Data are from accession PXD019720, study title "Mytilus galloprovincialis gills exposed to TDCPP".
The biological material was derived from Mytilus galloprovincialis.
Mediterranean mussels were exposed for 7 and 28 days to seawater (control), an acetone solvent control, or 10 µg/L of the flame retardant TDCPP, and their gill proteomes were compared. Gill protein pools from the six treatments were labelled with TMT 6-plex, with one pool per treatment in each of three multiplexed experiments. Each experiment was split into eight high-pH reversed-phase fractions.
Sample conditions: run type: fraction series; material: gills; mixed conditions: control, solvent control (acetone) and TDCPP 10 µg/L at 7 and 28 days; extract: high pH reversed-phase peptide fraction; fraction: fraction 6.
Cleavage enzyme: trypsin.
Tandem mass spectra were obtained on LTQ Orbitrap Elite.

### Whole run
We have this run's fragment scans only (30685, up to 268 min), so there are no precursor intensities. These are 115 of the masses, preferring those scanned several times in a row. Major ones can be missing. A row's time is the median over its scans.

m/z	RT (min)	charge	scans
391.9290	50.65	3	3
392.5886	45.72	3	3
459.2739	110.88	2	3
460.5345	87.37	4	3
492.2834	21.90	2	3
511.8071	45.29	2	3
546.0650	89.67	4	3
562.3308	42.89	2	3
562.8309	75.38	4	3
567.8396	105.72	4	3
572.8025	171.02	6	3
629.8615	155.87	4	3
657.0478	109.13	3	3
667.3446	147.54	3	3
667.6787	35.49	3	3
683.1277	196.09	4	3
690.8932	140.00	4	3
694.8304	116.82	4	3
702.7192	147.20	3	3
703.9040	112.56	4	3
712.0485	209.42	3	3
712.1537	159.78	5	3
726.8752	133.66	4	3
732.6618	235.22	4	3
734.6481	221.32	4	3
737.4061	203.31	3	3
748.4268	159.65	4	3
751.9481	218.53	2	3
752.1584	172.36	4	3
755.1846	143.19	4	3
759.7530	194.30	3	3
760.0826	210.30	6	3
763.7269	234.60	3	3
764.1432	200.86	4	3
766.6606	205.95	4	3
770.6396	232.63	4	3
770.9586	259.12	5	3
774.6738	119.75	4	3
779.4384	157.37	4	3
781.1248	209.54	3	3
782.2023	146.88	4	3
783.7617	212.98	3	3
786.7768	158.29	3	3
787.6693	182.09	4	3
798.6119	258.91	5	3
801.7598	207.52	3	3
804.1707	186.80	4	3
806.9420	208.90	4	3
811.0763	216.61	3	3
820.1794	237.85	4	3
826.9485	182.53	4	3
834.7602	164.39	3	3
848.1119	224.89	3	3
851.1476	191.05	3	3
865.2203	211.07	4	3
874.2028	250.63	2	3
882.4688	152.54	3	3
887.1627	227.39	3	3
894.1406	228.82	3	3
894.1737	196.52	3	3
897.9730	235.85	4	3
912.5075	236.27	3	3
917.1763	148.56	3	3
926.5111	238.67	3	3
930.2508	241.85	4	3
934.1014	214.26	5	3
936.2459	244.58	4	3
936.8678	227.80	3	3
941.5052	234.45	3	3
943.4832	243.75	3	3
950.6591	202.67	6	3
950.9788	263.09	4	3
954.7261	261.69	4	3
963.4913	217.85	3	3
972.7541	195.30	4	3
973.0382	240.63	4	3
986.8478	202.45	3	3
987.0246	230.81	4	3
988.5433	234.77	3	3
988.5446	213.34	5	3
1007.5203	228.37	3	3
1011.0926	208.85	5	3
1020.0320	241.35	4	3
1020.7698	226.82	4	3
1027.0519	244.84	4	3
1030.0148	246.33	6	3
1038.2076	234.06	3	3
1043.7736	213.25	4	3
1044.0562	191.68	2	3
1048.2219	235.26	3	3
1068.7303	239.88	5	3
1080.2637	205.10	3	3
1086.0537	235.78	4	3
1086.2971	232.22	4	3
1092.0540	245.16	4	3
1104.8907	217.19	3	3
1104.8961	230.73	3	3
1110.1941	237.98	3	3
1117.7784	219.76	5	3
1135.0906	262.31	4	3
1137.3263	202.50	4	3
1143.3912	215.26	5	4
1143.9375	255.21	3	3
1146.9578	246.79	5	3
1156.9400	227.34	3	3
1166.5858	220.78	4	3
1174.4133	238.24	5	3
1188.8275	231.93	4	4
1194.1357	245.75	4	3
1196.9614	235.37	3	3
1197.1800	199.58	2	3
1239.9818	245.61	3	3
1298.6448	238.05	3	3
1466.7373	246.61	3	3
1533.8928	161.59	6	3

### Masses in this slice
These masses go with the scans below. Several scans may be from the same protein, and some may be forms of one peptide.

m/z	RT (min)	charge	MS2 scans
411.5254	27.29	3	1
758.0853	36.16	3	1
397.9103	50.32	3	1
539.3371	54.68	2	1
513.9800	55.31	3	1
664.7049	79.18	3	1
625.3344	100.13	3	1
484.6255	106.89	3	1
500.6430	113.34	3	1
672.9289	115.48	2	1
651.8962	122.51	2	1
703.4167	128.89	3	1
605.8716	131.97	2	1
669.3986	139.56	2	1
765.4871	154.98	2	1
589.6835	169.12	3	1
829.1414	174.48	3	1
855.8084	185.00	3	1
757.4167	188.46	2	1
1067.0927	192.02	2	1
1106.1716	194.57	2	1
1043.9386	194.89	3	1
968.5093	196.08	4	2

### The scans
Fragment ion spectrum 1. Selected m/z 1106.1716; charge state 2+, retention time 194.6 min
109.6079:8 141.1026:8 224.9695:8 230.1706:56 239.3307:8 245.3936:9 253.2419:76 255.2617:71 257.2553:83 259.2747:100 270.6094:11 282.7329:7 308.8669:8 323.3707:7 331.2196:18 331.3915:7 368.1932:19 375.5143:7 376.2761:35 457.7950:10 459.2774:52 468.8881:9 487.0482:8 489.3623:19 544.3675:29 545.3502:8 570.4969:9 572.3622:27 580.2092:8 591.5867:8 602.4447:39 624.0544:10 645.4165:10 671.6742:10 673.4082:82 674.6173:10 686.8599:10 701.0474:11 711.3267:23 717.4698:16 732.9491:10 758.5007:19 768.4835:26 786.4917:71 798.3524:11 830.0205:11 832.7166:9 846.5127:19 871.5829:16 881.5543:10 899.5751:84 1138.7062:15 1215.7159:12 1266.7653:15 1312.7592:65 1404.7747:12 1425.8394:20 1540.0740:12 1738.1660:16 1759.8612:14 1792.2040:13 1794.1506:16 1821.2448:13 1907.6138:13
Interpreted peaks: [(899.5751, "b6"), (673.4082, "b4"), (786.4917, "b5"), (1312.7592, "y10"), (230.1706, "tag ion"), (459.2774, "b2"), (602.4447, "y3"), (376.2761, "y1"), (544.3675, "a3"), (572.3622, "b3"), (768.4835, "b5-H2O"), (1425.8394, "y11"), (846.5127, "y5"), (489.3623, "y2"), (368.1932, "int. PAAQ"), (758.5007, "a5"), (331.2196, "b1"), (717.4698, "y4"), (871.5829, "a6"), (1138.7062, "b9"), (1266.7653, "b10"), (1215.7159, "y9"), (645.4165, "a4")]
Best match: (+229.16)-TQITILPAAQVEDLIK(+229.16), 99%
Protein: Poly [ADP-ribose] polymerase (MGAL_10B060270, A0A8B6H7E1)

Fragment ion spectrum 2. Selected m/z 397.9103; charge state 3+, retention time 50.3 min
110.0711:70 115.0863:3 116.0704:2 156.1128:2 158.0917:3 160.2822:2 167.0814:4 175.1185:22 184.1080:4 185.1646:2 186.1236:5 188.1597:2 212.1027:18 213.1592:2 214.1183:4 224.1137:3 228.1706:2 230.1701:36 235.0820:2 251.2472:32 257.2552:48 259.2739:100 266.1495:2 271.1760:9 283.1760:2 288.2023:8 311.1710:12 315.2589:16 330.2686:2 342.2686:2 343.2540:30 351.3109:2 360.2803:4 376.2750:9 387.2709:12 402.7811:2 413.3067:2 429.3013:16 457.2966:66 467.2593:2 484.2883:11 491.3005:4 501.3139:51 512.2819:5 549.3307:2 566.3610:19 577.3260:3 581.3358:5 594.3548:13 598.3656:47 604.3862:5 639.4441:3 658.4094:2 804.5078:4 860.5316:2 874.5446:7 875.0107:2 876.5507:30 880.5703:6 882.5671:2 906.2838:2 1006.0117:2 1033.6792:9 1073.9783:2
Interpreted peaks: [(110.0711, "Imm-H"), (457.2966, "b2"), (501.3139, "y4"), (598.3656, "y5"), (230.1701, "tag ion"), (343.2540, "b1"), (175.1185, "y1"), (566.3610, "a3"), (212.1027, "int. PN"), (315.2589, "a1"), (429.3013, "a2"), (594.3548, "b3"), (387.2709, "y3"), (311.1710, "int. PNV"), (484.2883, "y4-NH3"), (271.1760, "y2-NH3"), (288.2023, "y2"), (186.1236, "int. NV-CO"), (581.3358, "y5-NH3"), (184.1080, "int. PN-CO"), (214.1183, "int. NV"), (158.0917, "y1-NH3"), (577.3260, "b3-NH3"), (213.1592, "int. VI"), (185.1646, "int. VI-CO")]
Best match: (+229.16)-LNHPNVIR, 98%
Protein: Calcium/calmodulin-dependent protein kinase type IV (MGAL_10B034650, A0A8B6F0Y2)

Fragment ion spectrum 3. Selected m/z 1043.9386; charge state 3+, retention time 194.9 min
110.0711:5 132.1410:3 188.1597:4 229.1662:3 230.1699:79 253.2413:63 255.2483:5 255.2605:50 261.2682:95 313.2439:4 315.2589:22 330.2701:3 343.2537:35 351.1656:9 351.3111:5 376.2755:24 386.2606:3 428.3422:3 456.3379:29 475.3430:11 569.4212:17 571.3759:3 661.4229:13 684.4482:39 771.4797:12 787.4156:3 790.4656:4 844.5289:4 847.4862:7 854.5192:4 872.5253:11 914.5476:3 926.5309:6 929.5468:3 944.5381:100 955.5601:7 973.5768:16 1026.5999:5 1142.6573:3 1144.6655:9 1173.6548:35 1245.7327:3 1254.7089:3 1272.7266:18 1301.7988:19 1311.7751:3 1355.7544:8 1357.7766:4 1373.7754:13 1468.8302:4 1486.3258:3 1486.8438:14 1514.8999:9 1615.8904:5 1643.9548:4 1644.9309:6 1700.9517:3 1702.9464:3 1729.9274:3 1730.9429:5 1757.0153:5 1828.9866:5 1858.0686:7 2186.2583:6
Interpreted peaks: [(944.5381, "y6"), (230.1699, "tag ion"), (684.4482, "b4"), (343.2537, "b1"), (1173.6548, "b9"), (456.3379, "b2"), (376.2755, "y1"), (315.2589, "a1"), (1301.7988, "y7"), (1272.7266, "b10"), (569.4212, "b3"), (973.5768, "b7"), (1486.8438, "b12"), (1373.7754, "b11"), (661.4229, "y3"), (771.4797, "b5"), (872.5253, "b6"), (475.3430, "y2"), (1514.8999, "y9"), (1355.7544, "b11-H2O"), (955.5601, "b7-H2O"), (1858.0686, "y12"), (847.4862, "y5"), (2186.2583, "b16"), (926.5309, "y6-H2O"), (1828.9866, "b15"), (1757.0153, "y11"), (1730.9429, "b14 isotope"), (1615.8904, "b13"), (1026.5999, "b8-H2O"), (844.5289, "a6"), (1643.9548, "y10"), (854.5192, "b6-H2O"), (1468.8302, "b12-H2O"), (790.4656, "y4"), (1729.9274, "b14"), (571.3759, "int. NVK(+229.16)"), (428.3422, "a2"), (1254.7089, "b10-H2O"), (929.5468, "y12 2+")]
Best match: (+229.16)-ILLDSTTAEVTLENVK(+229.16)PGEWVK(+229.16), 99%
Protein: Aminopeptidase (MGAL_10B019629, A0A8B6D196)

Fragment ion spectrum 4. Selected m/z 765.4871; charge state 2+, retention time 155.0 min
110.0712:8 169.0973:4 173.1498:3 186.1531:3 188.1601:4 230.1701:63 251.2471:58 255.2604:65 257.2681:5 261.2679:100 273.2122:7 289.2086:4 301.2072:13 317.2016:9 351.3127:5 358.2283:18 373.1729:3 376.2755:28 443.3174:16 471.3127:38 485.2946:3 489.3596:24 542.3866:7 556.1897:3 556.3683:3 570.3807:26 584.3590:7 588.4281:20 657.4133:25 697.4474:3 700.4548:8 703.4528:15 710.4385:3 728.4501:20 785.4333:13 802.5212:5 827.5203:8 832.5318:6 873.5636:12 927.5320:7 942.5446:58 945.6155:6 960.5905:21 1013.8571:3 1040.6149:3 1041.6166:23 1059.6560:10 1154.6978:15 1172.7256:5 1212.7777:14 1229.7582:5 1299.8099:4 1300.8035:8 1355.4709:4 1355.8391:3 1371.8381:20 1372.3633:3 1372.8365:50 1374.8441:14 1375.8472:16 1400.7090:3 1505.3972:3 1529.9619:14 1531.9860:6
Interpreted peaks: [(230.1701, "tag ion"), (942.5446, "b8"), (471.3127, "b3"), (376.2755, "y1"), (570.3807, "b4"), (657.4133, "b5"), (489.3596, "y2"), (1041.6166, "b9"), (960.5905, "y7"), (588.4281, "y3"), (728.4501, "b6"), (358.2283, "b2"), (443.3174, "a3"), (1154.6978, "b10"), (703.4528, "y4"), (1529.9619, "prec"), (301.2072, "b1"), (873.5636, "y6"), (1059.6560, "y8"), (827.5203, "b7"), (700.4548, "a6"), (273.2122, "a1"), (542.3866, "a4"), (802.5212, "y5"), (1229.7582, "y10"), (373.1729, "int. SAVD"), (710.4385, "b6-H2O")]
Best match: (+229.16)-AGLVSAVDVLK(+229.16), 99%
Protein: Aminopeptidase (MGAL_10B019629, A0A8B6D196)

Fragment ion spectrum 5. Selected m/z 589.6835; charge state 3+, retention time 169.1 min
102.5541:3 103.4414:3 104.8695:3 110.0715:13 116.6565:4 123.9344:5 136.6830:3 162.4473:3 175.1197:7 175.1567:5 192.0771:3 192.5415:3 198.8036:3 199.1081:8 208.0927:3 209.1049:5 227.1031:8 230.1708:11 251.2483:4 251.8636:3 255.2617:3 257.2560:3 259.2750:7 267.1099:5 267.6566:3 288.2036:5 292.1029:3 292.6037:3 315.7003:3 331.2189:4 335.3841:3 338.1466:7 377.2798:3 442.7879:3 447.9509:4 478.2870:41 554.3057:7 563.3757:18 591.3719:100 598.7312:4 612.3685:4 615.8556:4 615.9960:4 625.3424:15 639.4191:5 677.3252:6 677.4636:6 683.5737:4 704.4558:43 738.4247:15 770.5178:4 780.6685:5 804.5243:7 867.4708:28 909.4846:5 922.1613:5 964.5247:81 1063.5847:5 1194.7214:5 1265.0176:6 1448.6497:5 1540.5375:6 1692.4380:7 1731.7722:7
Interpreted peaks: [(591.3719, "b3"), (964.5247, "y8"), (704.4558, "b4"), (478.2870, "b2"), (867.4708, "y7"), (563.3757, "a3"), (625.3424, "y5"), (738.4247, "y6"), (110.0715, "Imm-H"), (230.1708, "tag ion"), (227.1031, "int. PE"), (199.1081, "int. PE-CO"), (554.3057, "y4"), (175.1197, "y1"), (338.1466, "int. AHE"), (677.3252, "int. PELAHE"), (1063.5847, "y9"), (288.2036, "y2"), (209.1049, "int. AH"), (267.1099, "int. HE"), (331.2189, "b1")]
Best match: (+229.16)-TFLIVPELAHELR, 99%
Protein: 5'-nucleotidase (MGAL_10B049429, A0A8B6F3T1)

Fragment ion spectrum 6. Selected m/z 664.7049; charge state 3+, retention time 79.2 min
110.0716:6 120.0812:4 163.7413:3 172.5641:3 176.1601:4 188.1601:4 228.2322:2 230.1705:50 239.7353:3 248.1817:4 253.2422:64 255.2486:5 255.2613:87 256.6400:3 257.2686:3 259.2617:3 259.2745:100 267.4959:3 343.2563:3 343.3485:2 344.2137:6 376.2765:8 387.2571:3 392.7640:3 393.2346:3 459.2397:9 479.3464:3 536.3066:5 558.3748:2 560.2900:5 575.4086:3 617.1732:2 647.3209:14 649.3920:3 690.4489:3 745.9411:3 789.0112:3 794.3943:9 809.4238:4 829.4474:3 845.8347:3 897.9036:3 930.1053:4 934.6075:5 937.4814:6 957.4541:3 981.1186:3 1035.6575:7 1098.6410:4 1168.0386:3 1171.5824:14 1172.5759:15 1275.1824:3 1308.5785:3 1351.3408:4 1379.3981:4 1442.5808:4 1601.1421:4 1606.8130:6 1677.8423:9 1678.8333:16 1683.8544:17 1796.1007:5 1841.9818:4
Interpreted peaks: [(230.1705, "tag ion"), (647.3209, "b4"), (459.2397, "b2"), (794.3943, "b5"), (376.2765, "y1"), (1035.6575, "y5"), (344.2137, "b1"), (934.6075, "y4"), (560.2900, "b3"), (120.0812, "Imm-F"), (957.4541, "b6")]
Best match: (+229.16)-NDTSFYTSNK(+229.16)K(+229.16), 90%
Protein: Extended synaptotagmin-2 (MGAL_10B067209, A0A8B6FLN2)

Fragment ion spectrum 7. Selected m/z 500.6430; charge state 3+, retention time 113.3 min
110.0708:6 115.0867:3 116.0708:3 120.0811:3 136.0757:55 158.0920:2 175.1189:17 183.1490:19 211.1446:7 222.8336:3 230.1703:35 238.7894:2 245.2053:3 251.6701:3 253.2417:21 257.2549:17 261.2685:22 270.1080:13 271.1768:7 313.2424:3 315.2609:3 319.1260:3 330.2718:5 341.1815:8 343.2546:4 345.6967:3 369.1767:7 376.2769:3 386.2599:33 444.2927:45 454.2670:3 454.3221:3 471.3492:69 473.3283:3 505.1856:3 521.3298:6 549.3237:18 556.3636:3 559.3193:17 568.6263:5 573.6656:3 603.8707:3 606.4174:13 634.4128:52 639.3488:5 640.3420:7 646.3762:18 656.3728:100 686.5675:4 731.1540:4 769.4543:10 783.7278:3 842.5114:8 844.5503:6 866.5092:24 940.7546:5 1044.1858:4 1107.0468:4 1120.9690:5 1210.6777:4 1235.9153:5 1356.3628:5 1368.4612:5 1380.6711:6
Interpreted peaks: [(656.3728, "y6"), (471.3492, "b2"), (136.0757, "Imm-Y"), (634.4128, "b3"), (444.2927, "y4"), (230.1703, "tag ion"), (866.5092, "y8"), (183.1490, "int. PL-CO"), (175.1189, "y1"), (559.3193, "y5"), (606.4174, "a3"), (270.1080, "int. PDG"), (769.4543, "y7"), (369.1767, "int. PDGV"), (211.1446, "int. PL"), (271.1768, "y2-NH3"), (844.5503, "b5"), (521.3298, "int. K(+229.16)Y"), (639.3488, "y6-NH3"), (454.3221, "b2-NH3"), (158.0920, "y1-NH3")]
Best match: LK(+229.16)YPLPDGVLR, 99%
Protein: Extended synaptotagmin-2 (MGAL_10B067209, A0A8B6FLN2)

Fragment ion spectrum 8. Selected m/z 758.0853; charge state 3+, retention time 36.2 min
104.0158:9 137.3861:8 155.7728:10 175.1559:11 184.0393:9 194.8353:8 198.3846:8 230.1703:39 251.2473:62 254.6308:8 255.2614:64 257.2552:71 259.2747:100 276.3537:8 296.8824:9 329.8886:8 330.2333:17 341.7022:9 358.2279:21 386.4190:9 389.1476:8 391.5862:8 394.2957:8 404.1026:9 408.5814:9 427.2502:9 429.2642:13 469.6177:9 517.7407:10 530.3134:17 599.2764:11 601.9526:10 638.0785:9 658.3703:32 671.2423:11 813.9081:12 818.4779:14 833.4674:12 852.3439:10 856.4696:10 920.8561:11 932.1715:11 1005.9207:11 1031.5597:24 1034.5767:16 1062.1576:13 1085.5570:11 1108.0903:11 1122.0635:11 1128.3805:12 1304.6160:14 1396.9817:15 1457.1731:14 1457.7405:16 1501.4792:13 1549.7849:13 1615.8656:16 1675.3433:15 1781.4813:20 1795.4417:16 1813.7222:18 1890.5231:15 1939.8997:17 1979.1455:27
Interpreted peaks: [(230.1703, "tag ion"), (658.3703, "b4"), (1031.5597, "y8"), (358.2279, "b1"), (530.3134, "b3"), (330.2333, "a1"), (429.2642, "b2"), (833.4674, "y6"), (856.4696, "b6")]
Best match: (+229.16)-QATQPTQTRPTNSAQGK(+229.16), 90%
Protein: Protein TFG (MGAL_10B091861, A0A8B6E2S6)

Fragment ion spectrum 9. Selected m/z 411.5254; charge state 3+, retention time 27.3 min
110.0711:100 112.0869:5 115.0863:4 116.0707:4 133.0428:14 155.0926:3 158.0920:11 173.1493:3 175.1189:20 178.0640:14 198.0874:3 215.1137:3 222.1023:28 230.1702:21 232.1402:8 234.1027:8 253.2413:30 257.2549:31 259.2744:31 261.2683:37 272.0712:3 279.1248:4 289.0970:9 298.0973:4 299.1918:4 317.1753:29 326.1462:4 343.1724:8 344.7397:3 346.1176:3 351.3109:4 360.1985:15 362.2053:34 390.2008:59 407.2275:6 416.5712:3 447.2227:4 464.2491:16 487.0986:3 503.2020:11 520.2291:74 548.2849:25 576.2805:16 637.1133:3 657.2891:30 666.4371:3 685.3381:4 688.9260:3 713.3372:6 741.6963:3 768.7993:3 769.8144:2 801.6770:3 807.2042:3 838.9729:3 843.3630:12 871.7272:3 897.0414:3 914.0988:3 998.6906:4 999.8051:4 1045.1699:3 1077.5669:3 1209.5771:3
Interpreted peaks: [(110.0711, "Imm-H"), (520.2291, "y4"), (390.2008, "b1"), (362.2053, "a1"), (657.2891, "y5"), (548.2849, "a2"), (230.1702, "tag ion"), (175.1189, "y1"), (576.2805, "b2"), (360.1985, "y3"), (133.0428, "Imm-C(cam)"), (843.3630, "y6"), (158.0920, "y1-NH3"), (503.2020, "y4-NH3"), (289.0970, "int. C(+57.02)Q"), (232.1402, "y2"), (343.1724, "y3-NH3"), (713.3372, "b3"), (112.0869, "Imm-R-NH3"), (685.3381, "a3"), (298.0973, "int. HC(+57.02)"), (215.1137, "y2-NH3"), (346.1176, "int. C(+57.02)QG")]
Best match: (+229.16)-C(+57.02)WHC(+57.02)QGR, 99%
Protein: Protein SSUH2 homolog (MGAL_10B031343, A0A8B6BW57)

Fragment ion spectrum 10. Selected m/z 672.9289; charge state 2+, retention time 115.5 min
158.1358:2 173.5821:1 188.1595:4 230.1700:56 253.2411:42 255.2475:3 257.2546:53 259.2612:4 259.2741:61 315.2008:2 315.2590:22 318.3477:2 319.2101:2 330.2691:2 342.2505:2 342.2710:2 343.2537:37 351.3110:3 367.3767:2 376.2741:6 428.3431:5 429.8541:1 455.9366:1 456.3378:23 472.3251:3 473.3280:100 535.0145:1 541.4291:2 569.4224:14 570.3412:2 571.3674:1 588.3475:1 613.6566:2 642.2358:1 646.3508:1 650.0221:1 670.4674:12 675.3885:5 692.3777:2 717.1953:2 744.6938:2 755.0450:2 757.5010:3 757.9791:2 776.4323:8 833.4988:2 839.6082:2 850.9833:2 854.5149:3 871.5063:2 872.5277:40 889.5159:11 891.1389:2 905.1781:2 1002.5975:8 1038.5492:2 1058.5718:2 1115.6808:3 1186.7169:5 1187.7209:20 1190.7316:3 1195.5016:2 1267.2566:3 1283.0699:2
Interpreted peaks: [(473.3280, "y2"), (230.1700, "tag ion"), (872.5277, "b6"), (343.2537, "b1"), (456.3378, "b2"), (315.2590, "a1"), (569.4224, "b3"), (670.4674, "b4"), (889.5159, "y6"), (776.4323, "y5"), (1002.5975, "y7"), (376.2741, "y1"), (428.3431, "a2"), (675.3885, "y4"), (757.5010, "b5"), (854.5149, "b6-H2O"), (570.3412, "y3-H2O"), (541.4291, "a3"), (871.5063, "y6-H2O"), (588.3475, "y3")]
Best match: (+229.16)-IILTSDPK(+229.16), 99%
Protein: Ubiquitin-fold modifier 1 (MGAL_10B019624, A0A8B6EHJ9)

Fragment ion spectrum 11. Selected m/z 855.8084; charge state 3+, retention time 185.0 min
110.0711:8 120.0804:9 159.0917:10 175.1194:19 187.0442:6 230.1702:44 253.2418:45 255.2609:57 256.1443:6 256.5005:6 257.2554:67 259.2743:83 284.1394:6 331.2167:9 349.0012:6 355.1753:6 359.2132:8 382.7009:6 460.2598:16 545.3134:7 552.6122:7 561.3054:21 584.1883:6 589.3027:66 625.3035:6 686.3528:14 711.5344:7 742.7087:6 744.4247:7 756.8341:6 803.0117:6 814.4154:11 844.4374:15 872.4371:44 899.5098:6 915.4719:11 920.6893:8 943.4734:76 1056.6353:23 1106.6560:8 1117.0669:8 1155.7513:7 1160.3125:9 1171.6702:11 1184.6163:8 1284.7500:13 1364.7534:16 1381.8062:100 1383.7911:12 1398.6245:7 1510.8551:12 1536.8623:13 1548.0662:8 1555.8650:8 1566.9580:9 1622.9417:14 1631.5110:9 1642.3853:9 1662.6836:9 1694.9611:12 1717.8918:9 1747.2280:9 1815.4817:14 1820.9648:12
Interpreted peaks: [(1381.8062, "y9"), (943.4734, "b6"), (589.3027, "b3"), (230.1702, "tag ion"), (872.4371, "b5"), (1056.6353, "y6"), (561.3054, "a3"), (175.1194, "y1"), (460.2598, "b2"), (844.4374, "a5"), (1622.9417, "y11"), (686.3528, "b4"), (1284.7500, "y8"), (1171.6702, "y7"), (159.0917, "Imm-W"), (120.0804, "Imm-F"), (331.2167, "a1"), (359.2132, "b1"), (1184.6163, "b8"), (355.1753, "int. PWA"), (256.1443, "int. PW-CO"), (284.1394, "int. PW")]
Best match: (+229.16)-ETEPWAIQPLDK(+229.16)YFLTR, 99%
Protein: Aspartyl aminopeptidase (MGAL_10B022580, A0A8B6CUP0)

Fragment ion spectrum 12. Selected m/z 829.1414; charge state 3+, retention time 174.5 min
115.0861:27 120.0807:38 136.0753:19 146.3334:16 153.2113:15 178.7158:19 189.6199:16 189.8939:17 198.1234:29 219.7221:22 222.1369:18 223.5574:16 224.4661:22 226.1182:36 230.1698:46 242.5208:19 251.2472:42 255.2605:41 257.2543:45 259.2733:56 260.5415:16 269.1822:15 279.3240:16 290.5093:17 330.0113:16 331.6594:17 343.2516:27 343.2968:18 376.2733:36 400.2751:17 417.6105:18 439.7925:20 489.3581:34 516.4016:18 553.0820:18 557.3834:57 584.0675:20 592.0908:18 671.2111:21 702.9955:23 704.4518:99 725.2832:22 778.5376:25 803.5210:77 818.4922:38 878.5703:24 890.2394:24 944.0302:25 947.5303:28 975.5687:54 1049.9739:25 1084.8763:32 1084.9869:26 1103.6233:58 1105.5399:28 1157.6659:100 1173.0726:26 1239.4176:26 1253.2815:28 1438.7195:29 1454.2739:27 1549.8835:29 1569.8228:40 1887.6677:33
Interpreted peaks: [(1157.6659, "y8"), (704.4518, "b4"), (803.5210, "b5"), (1103.6233, "b8"), (557.3834, "b3"), (975.5687, "b7"), (230.1698, "tag ion"), (818.4922, "y5"), (120.0807, "Imm-F"), (376.2733, "y1"), (489.3581, "y2"), (947.5303, "y6"), (343.2516, "b1")]
Best match: (+229.16)-ITLFVN(+0.98)GQPQPLESNQIK(+229.16), 90%
Protein: Protein TFG (MGAL_10B091861, A0A8B6E2S6)

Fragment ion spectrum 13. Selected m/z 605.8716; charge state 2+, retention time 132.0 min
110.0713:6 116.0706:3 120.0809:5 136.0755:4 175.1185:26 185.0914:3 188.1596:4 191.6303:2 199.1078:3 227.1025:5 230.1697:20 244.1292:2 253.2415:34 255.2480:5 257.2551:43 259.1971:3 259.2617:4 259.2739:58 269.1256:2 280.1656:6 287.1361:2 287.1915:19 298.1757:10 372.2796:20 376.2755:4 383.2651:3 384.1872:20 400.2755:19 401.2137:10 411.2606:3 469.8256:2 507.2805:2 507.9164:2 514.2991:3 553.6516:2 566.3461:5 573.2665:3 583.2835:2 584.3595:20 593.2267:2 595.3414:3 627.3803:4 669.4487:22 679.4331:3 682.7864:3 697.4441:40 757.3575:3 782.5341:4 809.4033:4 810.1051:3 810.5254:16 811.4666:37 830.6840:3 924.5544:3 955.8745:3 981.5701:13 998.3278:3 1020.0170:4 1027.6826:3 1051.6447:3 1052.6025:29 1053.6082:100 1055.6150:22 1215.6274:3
Interpreted peaks: [(697.4441, "b5"), (811.4666, "y7"), (175.1185, "y1"), (669.4487, "a5"), (230.1697, "tag ion"), (584.3595, "b4"), (372.2796, "a2"), (384.1872, "y3-NH3"), (400.2755, "b2"), (287.1915, "b1"), (810.5254, "b6"), (401.2137, "y3"), (298.1757, "int. LPS"), (280.1656, "int. LPS-H2O"), (566.3461, "b4-H2O"), (782.5341, "a6"), (627.3803, "y5"), (259.1971, "a1"), (514.2991, "y4"), (924.5544, "y8"), (679.4331, "b5-H2O"), (411.2606, "int. LPSL"), (287.1361, "y2-NH3")]
Best match: (+229.16)-GLPSLLPER, 99%
Protein: Transmembrane protein 256 (MGAL_10B065626, A0A8B6GBW5)

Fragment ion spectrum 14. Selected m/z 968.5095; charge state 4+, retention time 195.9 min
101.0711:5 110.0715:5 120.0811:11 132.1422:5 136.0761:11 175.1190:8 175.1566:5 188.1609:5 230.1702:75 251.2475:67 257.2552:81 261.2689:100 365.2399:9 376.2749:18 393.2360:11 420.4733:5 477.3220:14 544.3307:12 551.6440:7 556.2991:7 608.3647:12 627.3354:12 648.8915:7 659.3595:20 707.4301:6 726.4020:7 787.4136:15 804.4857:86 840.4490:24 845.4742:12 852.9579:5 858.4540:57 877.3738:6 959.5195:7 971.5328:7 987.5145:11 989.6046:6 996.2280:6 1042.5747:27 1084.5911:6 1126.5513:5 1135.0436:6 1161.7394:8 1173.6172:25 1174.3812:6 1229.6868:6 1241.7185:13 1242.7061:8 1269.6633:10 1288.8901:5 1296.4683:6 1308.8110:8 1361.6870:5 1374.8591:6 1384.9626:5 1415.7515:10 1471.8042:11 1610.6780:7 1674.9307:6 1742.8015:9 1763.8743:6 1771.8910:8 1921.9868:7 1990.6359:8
Interpreted peaks: [(804.4857, "y5"), (230.1702, "tag ion"), (1173.6172, "y16 2+"), (840.4490, "b5"), (376.2749, "y1"), (477.3220, "y2"), (627.3354, "b3"), (608.3647, "y3"), (987.5145, "b6"), (120.0811, "Imm-F"), (393.2360, "b1"), (136.0761, "Imm-Y"), (365.2399, "a1"), (1161.7394, "y6"), (1308.8110, "y7"), (556.2991, "b2"), (959.5195, "a6"), (726.4020, "b4"), (707.4301, "y4")]
Best match: (+229.16)-YYAVNFPLRDGIDDDSYESIFK(+229.16)PVMTK(+229.16), 99%
Protein: Histone deacetylase (MGAL_10B094344, A0A8B6CG13)

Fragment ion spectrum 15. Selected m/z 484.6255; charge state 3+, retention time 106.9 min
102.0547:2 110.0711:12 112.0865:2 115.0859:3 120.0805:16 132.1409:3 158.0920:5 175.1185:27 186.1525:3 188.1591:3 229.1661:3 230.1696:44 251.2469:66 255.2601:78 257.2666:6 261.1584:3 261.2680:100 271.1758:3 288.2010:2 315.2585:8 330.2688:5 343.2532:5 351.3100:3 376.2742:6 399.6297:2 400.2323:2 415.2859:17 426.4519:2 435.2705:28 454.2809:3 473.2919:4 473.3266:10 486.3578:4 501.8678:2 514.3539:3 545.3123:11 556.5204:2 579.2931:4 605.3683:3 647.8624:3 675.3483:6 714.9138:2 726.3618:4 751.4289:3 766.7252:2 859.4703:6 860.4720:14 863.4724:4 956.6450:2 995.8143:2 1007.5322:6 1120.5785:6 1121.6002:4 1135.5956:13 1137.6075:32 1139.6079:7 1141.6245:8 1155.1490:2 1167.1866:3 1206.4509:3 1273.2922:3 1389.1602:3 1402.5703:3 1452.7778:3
Interpreted peaks: [(230.1696, "tag ion"), (435.2705, "y3"), (175.1185, "y1"), (120.0805, "Imm-F"), (545.3123, "b3"), (315.2585, "a1"), (343.2532, "b1"), (158.0920, "y1-NH3"), (271.1758, "y2-NH3"), (454.2809, "y5 2+"), (112.0865, "Imm-R-NH3"), (288.2010, "y2")]
Best match: (+229.16)-LSDK(+229.16)DFLR, 95%
Protein: Dynein heavy chain, axonemal (MGAL_10B022464, A0A8B6CV28)

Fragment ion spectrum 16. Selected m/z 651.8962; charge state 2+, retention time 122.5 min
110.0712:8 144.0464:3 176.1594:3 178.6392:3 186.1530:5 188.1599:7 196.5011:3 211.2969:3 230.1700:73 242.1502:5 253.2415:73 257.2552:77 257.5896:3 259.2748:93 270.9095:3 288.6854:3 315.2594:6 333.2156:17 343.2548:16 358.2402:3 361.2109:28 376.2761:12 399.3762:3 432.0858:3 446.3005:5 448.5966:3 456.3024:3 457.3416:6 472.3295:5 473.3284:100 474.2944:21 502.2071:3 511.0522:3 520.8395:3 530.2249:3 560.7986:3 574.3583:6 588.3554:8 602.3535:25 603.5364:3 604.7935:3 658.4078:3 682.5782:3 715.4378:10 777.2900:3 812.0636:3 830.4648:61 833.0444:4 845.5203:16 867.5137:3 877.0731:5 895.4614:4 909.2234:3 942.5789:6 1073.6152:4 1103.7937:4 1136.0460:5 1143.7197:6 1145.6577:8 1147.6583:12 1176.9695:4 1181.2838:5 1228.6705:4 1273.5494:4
Interpreted peaks: [(473.3284, "y2"), (230.1700, "tag ion"), (830.4648, "b5"), (361.2109, "b1"), (602.3535, "b3"), (474.2944, "b2"), (333.2156, "a1"), (376.2761, "y1"), (715.4378, "b4"), (588.3554, "y3"), (942.5789, "y6"), (574.3583, "a3"), (446.3005, "a2"), (456.3024, "y2-NH3")]
Best match: (+229.16)-MLQLDPK(+229.16), 98%
Protein: Calcium/calmodulin-dependent protein kinase type IV (MGAL_10B034650, A0A8B6F0Y2)

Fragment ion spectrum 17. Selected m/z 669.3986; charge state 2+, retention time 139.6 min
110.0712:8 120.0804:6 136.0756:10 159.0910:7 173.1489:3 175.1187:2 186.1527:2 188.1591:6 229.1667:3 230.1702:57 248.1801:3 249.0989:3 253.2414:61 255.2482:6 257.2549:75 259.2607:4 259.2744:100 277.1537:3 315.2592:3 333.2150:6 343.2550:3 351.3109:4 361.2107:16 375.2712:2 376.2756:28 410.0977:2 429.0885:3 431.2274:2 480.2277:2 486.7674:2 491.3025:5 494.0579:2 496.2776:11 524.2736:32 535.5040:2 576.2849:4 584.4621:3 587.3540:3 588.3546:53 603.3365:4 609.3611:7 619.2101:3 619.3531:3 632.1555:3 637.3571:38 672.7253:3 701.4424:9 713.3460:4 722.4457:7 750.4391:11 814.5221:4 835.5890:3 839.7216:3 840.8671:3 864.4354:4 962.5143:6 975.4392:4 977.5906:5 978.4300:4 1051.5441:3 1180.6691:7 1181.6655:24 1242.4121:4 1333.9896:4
Interpreted peaks: [(230.1702, "tag ion"), (588.3546, "y3"), (637.3571, "b3"), (524.2736, "b2"), (376.2756, "y1"), (361.2107, "b1"), (750.4391, "b4"), (496.2776, "a2"), (136.0756, "Imm-Y"), (701.4424, "y4"), (609.3611, "a3"), (722.4457, "a4"), (962.5143, "b6"), (333.2150, "a1"), (977.5906, "y6"), (491.3025, "y2"), (814.5221, "y5"), (619.3531, "b3-H2O")]
Best match: (+229.16)-MYLLPDK(+229.16), 99%
Protein: Extended synaptotagmin-2 (MGAL_10B067209, A0A8B6FLN2)

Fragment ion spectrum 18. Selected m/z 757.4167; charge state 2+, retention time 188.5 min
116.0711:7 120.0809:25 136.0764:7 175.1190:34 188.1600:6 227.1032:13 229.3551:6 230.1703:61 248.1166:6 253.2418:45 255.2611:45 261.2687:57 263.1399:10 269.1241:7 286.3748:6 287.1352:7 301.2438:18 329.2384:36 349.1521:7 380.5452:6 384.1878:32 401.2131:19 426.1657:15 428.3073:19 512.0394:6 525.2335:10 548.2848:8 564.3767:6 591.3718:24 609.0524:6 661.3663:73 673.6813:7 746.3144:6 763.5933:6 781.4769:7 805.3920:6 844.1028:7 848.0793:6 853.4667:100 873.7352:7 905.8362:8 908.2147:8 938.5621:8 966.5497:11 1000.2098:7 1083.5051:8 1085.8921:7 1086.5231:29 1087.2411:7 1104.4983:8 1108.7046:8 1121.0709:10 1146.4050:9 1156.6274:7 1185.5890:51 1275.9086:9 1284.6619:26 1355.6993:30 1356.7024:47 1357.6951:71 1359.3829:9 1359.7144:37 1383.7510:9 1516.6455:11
Interpreted peaks: [(853.4667, "b5"), (661.3663, "y5"), (230.1703, "tag ion"), (1185.5890, "y9"), (329.2384, "b1"), (175.1190, "y1"), (384.1878, "y3-NH3"), (1086.5231, "y8"), (120.0809, "Imm-F"), (591.3718, "b3"), (401.2131, "y3"), (428.3073, "b2"), (301.2438, "a1"), (426.1657, "int. YFD"), (227.1032, "int. PE"), (966.5497, "b6"), (263.1399, "int. VY"), (525.2335, "int. VYFD"), (548.2848, "y4"), (287.1352, "y2-NH3"), (136.0764, "Imm-Y")]
Best match: (+229.16)-VVYFDLFPER, 99%
Protein: Aprataxin and PNK-like factor PBZ domain-containing protein (MGAL_10B039129, A0A8B6FHH6)

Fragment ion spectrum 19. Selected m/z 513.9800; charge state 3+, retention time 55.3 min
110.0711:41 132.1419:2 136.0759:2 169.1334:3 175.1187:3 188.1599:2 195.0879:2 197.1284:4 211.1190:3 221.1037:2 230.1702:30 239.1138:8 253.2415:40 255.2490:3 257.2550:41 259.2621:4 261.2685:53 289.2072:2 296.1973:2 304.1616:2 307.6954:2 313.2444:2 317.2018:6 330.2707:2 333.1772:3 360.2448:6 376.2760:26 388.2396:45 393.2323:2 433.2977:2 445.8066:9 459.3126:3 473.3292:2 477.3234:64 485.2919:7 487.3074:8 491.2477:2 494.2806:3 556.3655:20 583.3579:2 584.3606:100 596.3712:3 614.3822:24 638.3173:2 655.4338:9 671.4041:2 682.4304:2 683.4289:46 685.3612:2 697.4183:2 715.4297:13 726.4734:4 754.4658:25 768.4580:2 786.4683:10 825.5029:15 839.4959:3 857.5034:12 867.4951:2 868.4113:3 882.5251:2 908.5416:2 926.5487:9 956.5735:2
Interpreted peaks: [(584.3606, "b4"), (477.3234, "y2"), (683.4289, "b5"), (388.2396, "b2"), (110.0711, "Imm-H"), (230.1702, "tag ion"), (376.2760, "y1"), (754.4658, "b6"), (614.3822, "y3"), (556.3655, "a4"), (825.5029, "b7"), (715.4297, "y4"), (857.5034, "y6"), (786.4683, "y5"), (926.5487, "b8"), (655.4338, "a5"), (239.1138, "int. TH"), (485.2919, "b3"), (360.2448, "a2"), (317.2018, "b1"), (197.1284, "int. PV"), (726.4734, "a6"), (839.4959, "y6-H2O"), (459.3126, "y2-H2O"), (169.1334, "int. PV-CO"), (596.3712, "y3-H2O"), (211.1190, "int. TH-CO"), (956.5735, "y7"), (768.4580, "y5-H2O"), (908.5416, "b8-H2O"), (289.2072, "a1"), (697.4183, "y4-H2O"), (296.1973, "int. PVV"), (221.1037, "int. TH-H2O"), (307.6954, "y3 2+")]
Best match: (+229.16)-SAPVVAATHTK(+229.16), 99%
Protein: WW domain-binding protein 11 (MGAL_10B090361, A0A8B6D2R5)

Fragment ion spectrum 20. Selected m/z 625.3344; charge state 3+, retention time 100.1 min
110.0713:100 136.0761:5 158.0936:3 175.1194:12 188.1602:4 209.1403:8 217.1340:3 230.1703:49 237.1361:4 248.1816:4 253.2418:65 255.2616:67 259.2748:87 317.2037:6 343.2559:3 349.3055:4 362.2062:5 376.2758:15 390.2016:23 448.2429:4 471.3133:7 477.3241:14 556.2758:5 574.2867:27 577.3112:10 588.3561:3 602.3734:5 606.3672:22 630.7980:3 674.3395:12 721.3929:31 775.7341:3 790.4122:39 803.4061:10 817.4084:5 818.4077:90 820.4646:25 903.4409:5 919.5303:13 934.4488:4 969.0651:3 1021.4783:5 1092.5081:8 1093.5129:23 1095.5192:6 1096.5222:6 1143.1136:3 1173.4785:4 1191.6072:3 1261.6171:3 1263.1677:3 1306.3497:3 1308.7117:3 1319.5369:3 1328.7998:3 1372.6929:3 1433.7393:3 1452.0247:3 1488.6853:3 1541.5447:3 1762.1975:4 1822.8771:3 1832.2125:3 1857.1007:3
Interpreted peaks: [(110.0713, "Imm-H"), (818.4077, "b5"), (230.1703, "tag ion"), (790.4122, "a5"), (721.3929, "y4"), (574.2867, "b3"), (820.4646, "y5"), (390.2016, "b1"), (606.3672, "y3"), (376.2758, "y1"), (477.3241, "y2"), (919.5303, "y6"), (577.3112, "b8 2+"), (209.1403, "int. HV-CO"), (556.2758, "b3-H2O"), (362.2062, "a1"), (237.1361, "int. HV"), (588.3561, "y3-H2O")]
Best match: (+229.16)-C(+57.02)PSPFHVVDETK(+229.16), 99%
Protein: Aspartyl aminopeptidase (MGAL_10B022580, A0A8B6CUP0)

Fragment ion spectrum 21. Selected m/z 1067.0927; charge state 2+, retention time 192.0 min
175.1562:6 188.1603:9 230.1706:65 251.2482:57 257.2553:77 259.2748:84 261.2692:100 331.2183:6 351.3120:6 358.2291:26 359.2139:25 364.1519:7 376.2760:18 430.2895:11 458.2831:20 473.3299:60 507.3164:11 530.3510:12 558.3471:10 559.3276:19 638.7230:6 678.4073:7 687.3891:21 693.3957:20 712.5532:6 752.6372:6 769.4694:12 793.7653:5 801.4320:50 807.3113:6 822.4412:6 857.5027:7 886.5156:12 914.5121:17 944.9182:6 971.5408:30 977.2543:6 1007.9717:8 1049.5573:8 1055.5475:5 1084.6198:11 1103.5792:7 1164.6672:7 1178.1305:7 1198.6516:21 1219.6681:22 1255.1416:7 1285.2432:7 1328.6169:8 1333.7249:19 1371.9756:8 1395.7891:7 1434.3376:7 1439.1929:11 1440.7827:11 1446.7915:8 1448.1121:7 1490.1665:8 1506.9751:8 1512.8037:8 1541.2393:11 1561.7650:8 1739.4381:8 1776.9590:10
Interpreted peaks: [(230.1706, "tag ion"), (801.4320, "b5"), (971.5408, "b7"), (358.2291, "b1"), (1219.6681, "y8"), (1198.6516, "b9"), (687.3891, "b4"), (693.3957, "y3"), (376.2760, "y1"), (914.5121, "b6"), (530.3510, "a3"), (886.5156, "a6"), (507.3164, "y2"), (1084.6198, "b8"), (1440.7827, "b11"), (558.3471, "b3"), (1049.5573, "y6"), (1446.7915, "y10"), (822.4412, "y4")]
Best match: (+229.16)-QSLENIGLNIEWMK(+229.16), 99%
Protein: Aminopeptidase (MGAL_10B019629, A0A8B6D196)

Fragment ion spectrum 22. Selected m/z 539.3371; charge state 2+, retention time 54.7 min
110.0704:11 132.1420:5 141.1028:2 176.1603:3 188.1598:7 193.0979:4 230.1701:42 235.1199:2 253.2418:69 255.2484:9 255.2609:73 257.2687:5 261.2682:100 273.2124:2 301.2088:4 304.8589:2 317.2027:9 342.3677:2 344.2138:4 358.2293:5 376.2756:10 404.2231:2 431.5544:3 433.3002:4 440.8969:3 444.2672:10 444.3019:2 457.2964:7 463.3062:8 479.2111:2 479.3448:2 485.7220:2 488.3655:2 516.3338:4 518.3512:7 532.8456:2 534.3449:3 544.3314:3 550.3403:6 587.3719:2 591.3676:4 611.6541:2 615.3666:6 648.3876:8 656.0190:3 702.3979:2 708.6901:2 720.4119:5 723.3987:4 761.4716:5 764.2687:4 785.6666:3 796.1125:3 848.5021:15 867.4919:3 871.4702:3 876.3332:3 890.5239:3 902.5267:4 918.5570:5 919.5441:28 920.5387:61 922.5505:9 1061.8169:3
Interpreted peaks: [(230.1701, "tag ion"), (376.2756, "y1"), (317.2027, "b1"), (648.3876, "y5"), (463.3062, "y2"), (615.3666, "b5"), (761.4716, "y6"), (591.3676, "y4"), (516.3338, "y3-H2O"), (544.3314, "b4"), (534.3449, "y3"), (587.3719, "a5"), (702.3979, "b6")]
Best match: (+229.16)-SLGGASK(+229.16), 90%
Protein: Syntaxin 17 (MGAL_10B011041, A0A8B6DHQ2)

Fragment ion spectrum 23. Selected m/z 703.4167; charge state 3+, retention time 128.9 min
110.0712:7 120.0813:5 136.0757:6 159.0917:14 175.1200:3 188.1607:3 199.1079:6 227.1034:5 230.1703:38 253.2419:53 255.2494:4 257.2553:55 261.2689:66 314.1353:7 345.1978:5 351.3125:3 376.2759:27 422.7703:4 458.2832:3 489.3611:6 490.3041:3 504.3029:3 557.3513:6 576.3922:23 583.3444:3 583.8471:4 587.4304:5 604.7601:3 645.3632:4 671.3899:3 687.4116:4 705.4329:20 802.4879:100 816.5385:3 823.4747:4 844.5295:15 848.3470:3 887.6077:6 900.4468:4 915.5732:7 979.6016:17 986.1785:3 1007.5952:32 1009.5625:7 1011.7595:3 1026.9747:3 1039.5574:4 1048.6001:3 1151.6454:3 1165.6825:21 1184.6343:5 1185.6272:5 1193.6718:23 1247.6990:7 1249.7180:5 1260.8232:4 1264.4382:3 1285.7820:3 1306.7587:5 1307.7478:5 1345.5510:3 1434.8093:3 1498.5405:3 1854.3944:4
Interpreted peaks: [(802.4879, "y5"), (230.1703, "tag ion"), (1007.5952, "b4"), (376.2759, "y1"), (1193.6718, "b5"), (576.3922, "y3"), (1165.6825, "a5"), (705.4329, "y4"), (979.6016, "a4"), (844.5295, "b3"), (159.0917, "Imm-W"), (915.5732, "y6"), (314.1353, "int. PES"), (1247.6990, "y8-NH3"), (489.3611, "y2"), (199.1079, "int. PE-CO"), (136.0757, "Imm-Y"), (587.4304, "b1"), (227.1034, "int. PE"), (1306.7587, "b6"), (645.3632, "b6-NH3 2+"), (422.7703, "b3 2+"), (504.3029, "b4 2+"), (816.5385, "a3")]
Best match: (+229.16)-K(+229.16)QEYWIPESIK(+229.16), 99%
Protein: Calcium/calmodulin-dependent protein kinase type IV (MGAL_10B034650, A0A8B6F0Y2)

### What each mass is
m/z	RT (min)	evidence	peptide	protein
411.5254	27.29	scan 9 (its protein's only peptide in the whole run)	(+229.16)-C(+57.02)WHC(+57.02)QGR	Protein SSUH2 homolog (A0A8B6BW57) (rests on one peptide)
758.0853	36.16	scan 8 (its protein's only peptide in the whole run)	(+229.16)-QATQPTQTRPTNSAQGK(+229.16)	Protein TFG (A0A8B6E2S6) (rests on one peptide)
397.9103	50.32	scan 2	(+229.16)-LNHPNVIR	Calcium/calmodulin-dependent protein kinase type IV (A0A8B6F0Y2)
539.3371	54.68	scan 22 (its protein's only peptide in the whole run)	(+229.16)-SLGGASK(+229.16)	Syntaxin 17 (A0A8B6DHQ2) (rests on one peptide)
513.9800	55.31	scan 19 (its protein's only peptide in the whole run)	(+229.16)-SAPVVAATHTK(+229.16)	WW domain-binding protein 11 (A0A8B6D2R5) (rests on one peptide)
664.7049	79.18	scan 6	(+229.16)-NDTSFYTSNK(+229.16)K(+229.16)	Extended synaptotagmin-2 (A0A8B6FLN2)
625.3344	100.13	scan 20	(+229.16)-C(+57.02)PSPFHVVDETK(+229.16)	Aspartyl aminopeptidase (A0A8B6CUP0)
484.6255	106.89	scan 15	(+229.16)-LSDK(+229.16)DFLR	Dynein heavy chain, axonemal (A0A8B6CV28)
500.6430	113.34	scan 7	LK(+229.16)YPLPDGVLR	Extended synaptotagmin-2 (A0A8B6FLN2)
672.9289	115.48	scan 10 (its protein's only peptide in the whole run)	(+229.16)-IILTSDPK(+229.16)	Ubiquitin-fold modifier 1 (A0A8B6EHJ9) (rests on one peptide)
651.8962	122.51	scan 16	(+229.16)-MLQLDPK(+229.16)	Calcium/calmodulin-dependent protein kinase type IV (A0A8B6F0Y2)
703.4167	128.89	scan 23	(+229.16)-K(+229.16)QEYWIPESIK(+229.16)	Calcium/calmodulin-dependent protein kinase type IV (A0A8B6F0Y2)
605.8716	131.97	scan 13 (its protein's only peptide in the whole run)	(+229.16)-GLPSLLPER	Transmembrane protein 256 (A0A8B6GBW5) (rests on one peptide)
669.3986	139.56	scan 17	(+229.16)-MYLLPDK(+229.16)	Extended synaptotagmin-2 (A0A8B6FLN2)
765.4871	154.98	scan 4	(+229.16)-AGLVSAVDVLK(+229.16)	Aminopeptidase (A0A8B6D196)
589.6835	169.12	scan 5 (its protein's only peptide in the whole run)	(+229.16)-TFLIVPELAHELR	5'-nucleotidase (A0A8B6F3T1) (rests on one peptide)
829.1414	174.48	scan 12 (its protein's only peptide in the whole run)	(+229.16)-ITLFVN(+0.98)GQPQPLESNQIK(+229.16)	Protein TFG (A0A8B6E2S6) (rests on one peptide)
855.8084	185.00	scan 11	(+229.16)-ETEPWAIQPLDK(+229.16)YFLTR	Aspartyl aminopeptidase (A0A8B6CUP0)
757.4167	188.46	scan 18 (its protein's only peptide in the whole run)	(+229.16)-VVYFDLFPER	Aprataxin and PNK-like factor PBZ domain-containing protein (A0A8B6FHH6) (rests on one peptide)
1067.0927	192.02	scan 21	(+229.16)-QSLENIGLNIEWMK(+229.16)	Aminopeptidase (A0A8B6D196)
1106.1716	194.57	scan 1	(+229.16)-TQITILPAAQVEDLIK(+229.16)	Poly [ADP-ribose] polymerase (A0A8B6H7E1)
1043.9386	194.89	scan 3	(+229.16)-ILLDSTTAEVTLENVK(+229.16)PGEWVK(+229.16)	Aminopeptidase (A0A8B6D196)
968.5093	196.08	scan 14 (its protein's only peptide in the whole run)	(+229.16)-YYAVNFPLRDGIDDDSYESIFK(+229.16)PVMTK(+229.16)	Histone deacetylase (A0A8B6CG13) (rests on one peptide)

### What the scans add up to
- Scans 2, 16 and 23: 3 peptides of Calcium/calmodulin-dependent protein kinase type IV (MGAL_10B034650, A0A8B6F0Y2). These scans cover residues 5-15, 73-80 and 256-262 of its 337 residues.
- Scans 3, 4 and 21: 3 peptides of Aminopeptidase (MGAL_10B019629, A0A8B6D196). These scans cover residues 586-607, 655-665 and 911-924 of its 939 residues.
- Scans 6, 7 and 17: 3 peptides of Extended synaptotagmin-2 (MGAL_10B067209, A0A8B6FLN2). These scans cover residues 178-188, 607-613 and 654-664 of its 706 residues.
- Scans 8 and 12: 2 peptides of Protein TFG (MGAL_10B091861, A0A8B6E2S6). These scans cover residues 82-99 and 233-249 of its 522 residues.
- Scans 11 and 20: 2 peptides of Aspartyl aminopeptidase (MGAL_10B022580, A0A8B6CUP0). These scans cover residues 32-43 and 56-72 of its 476 residues.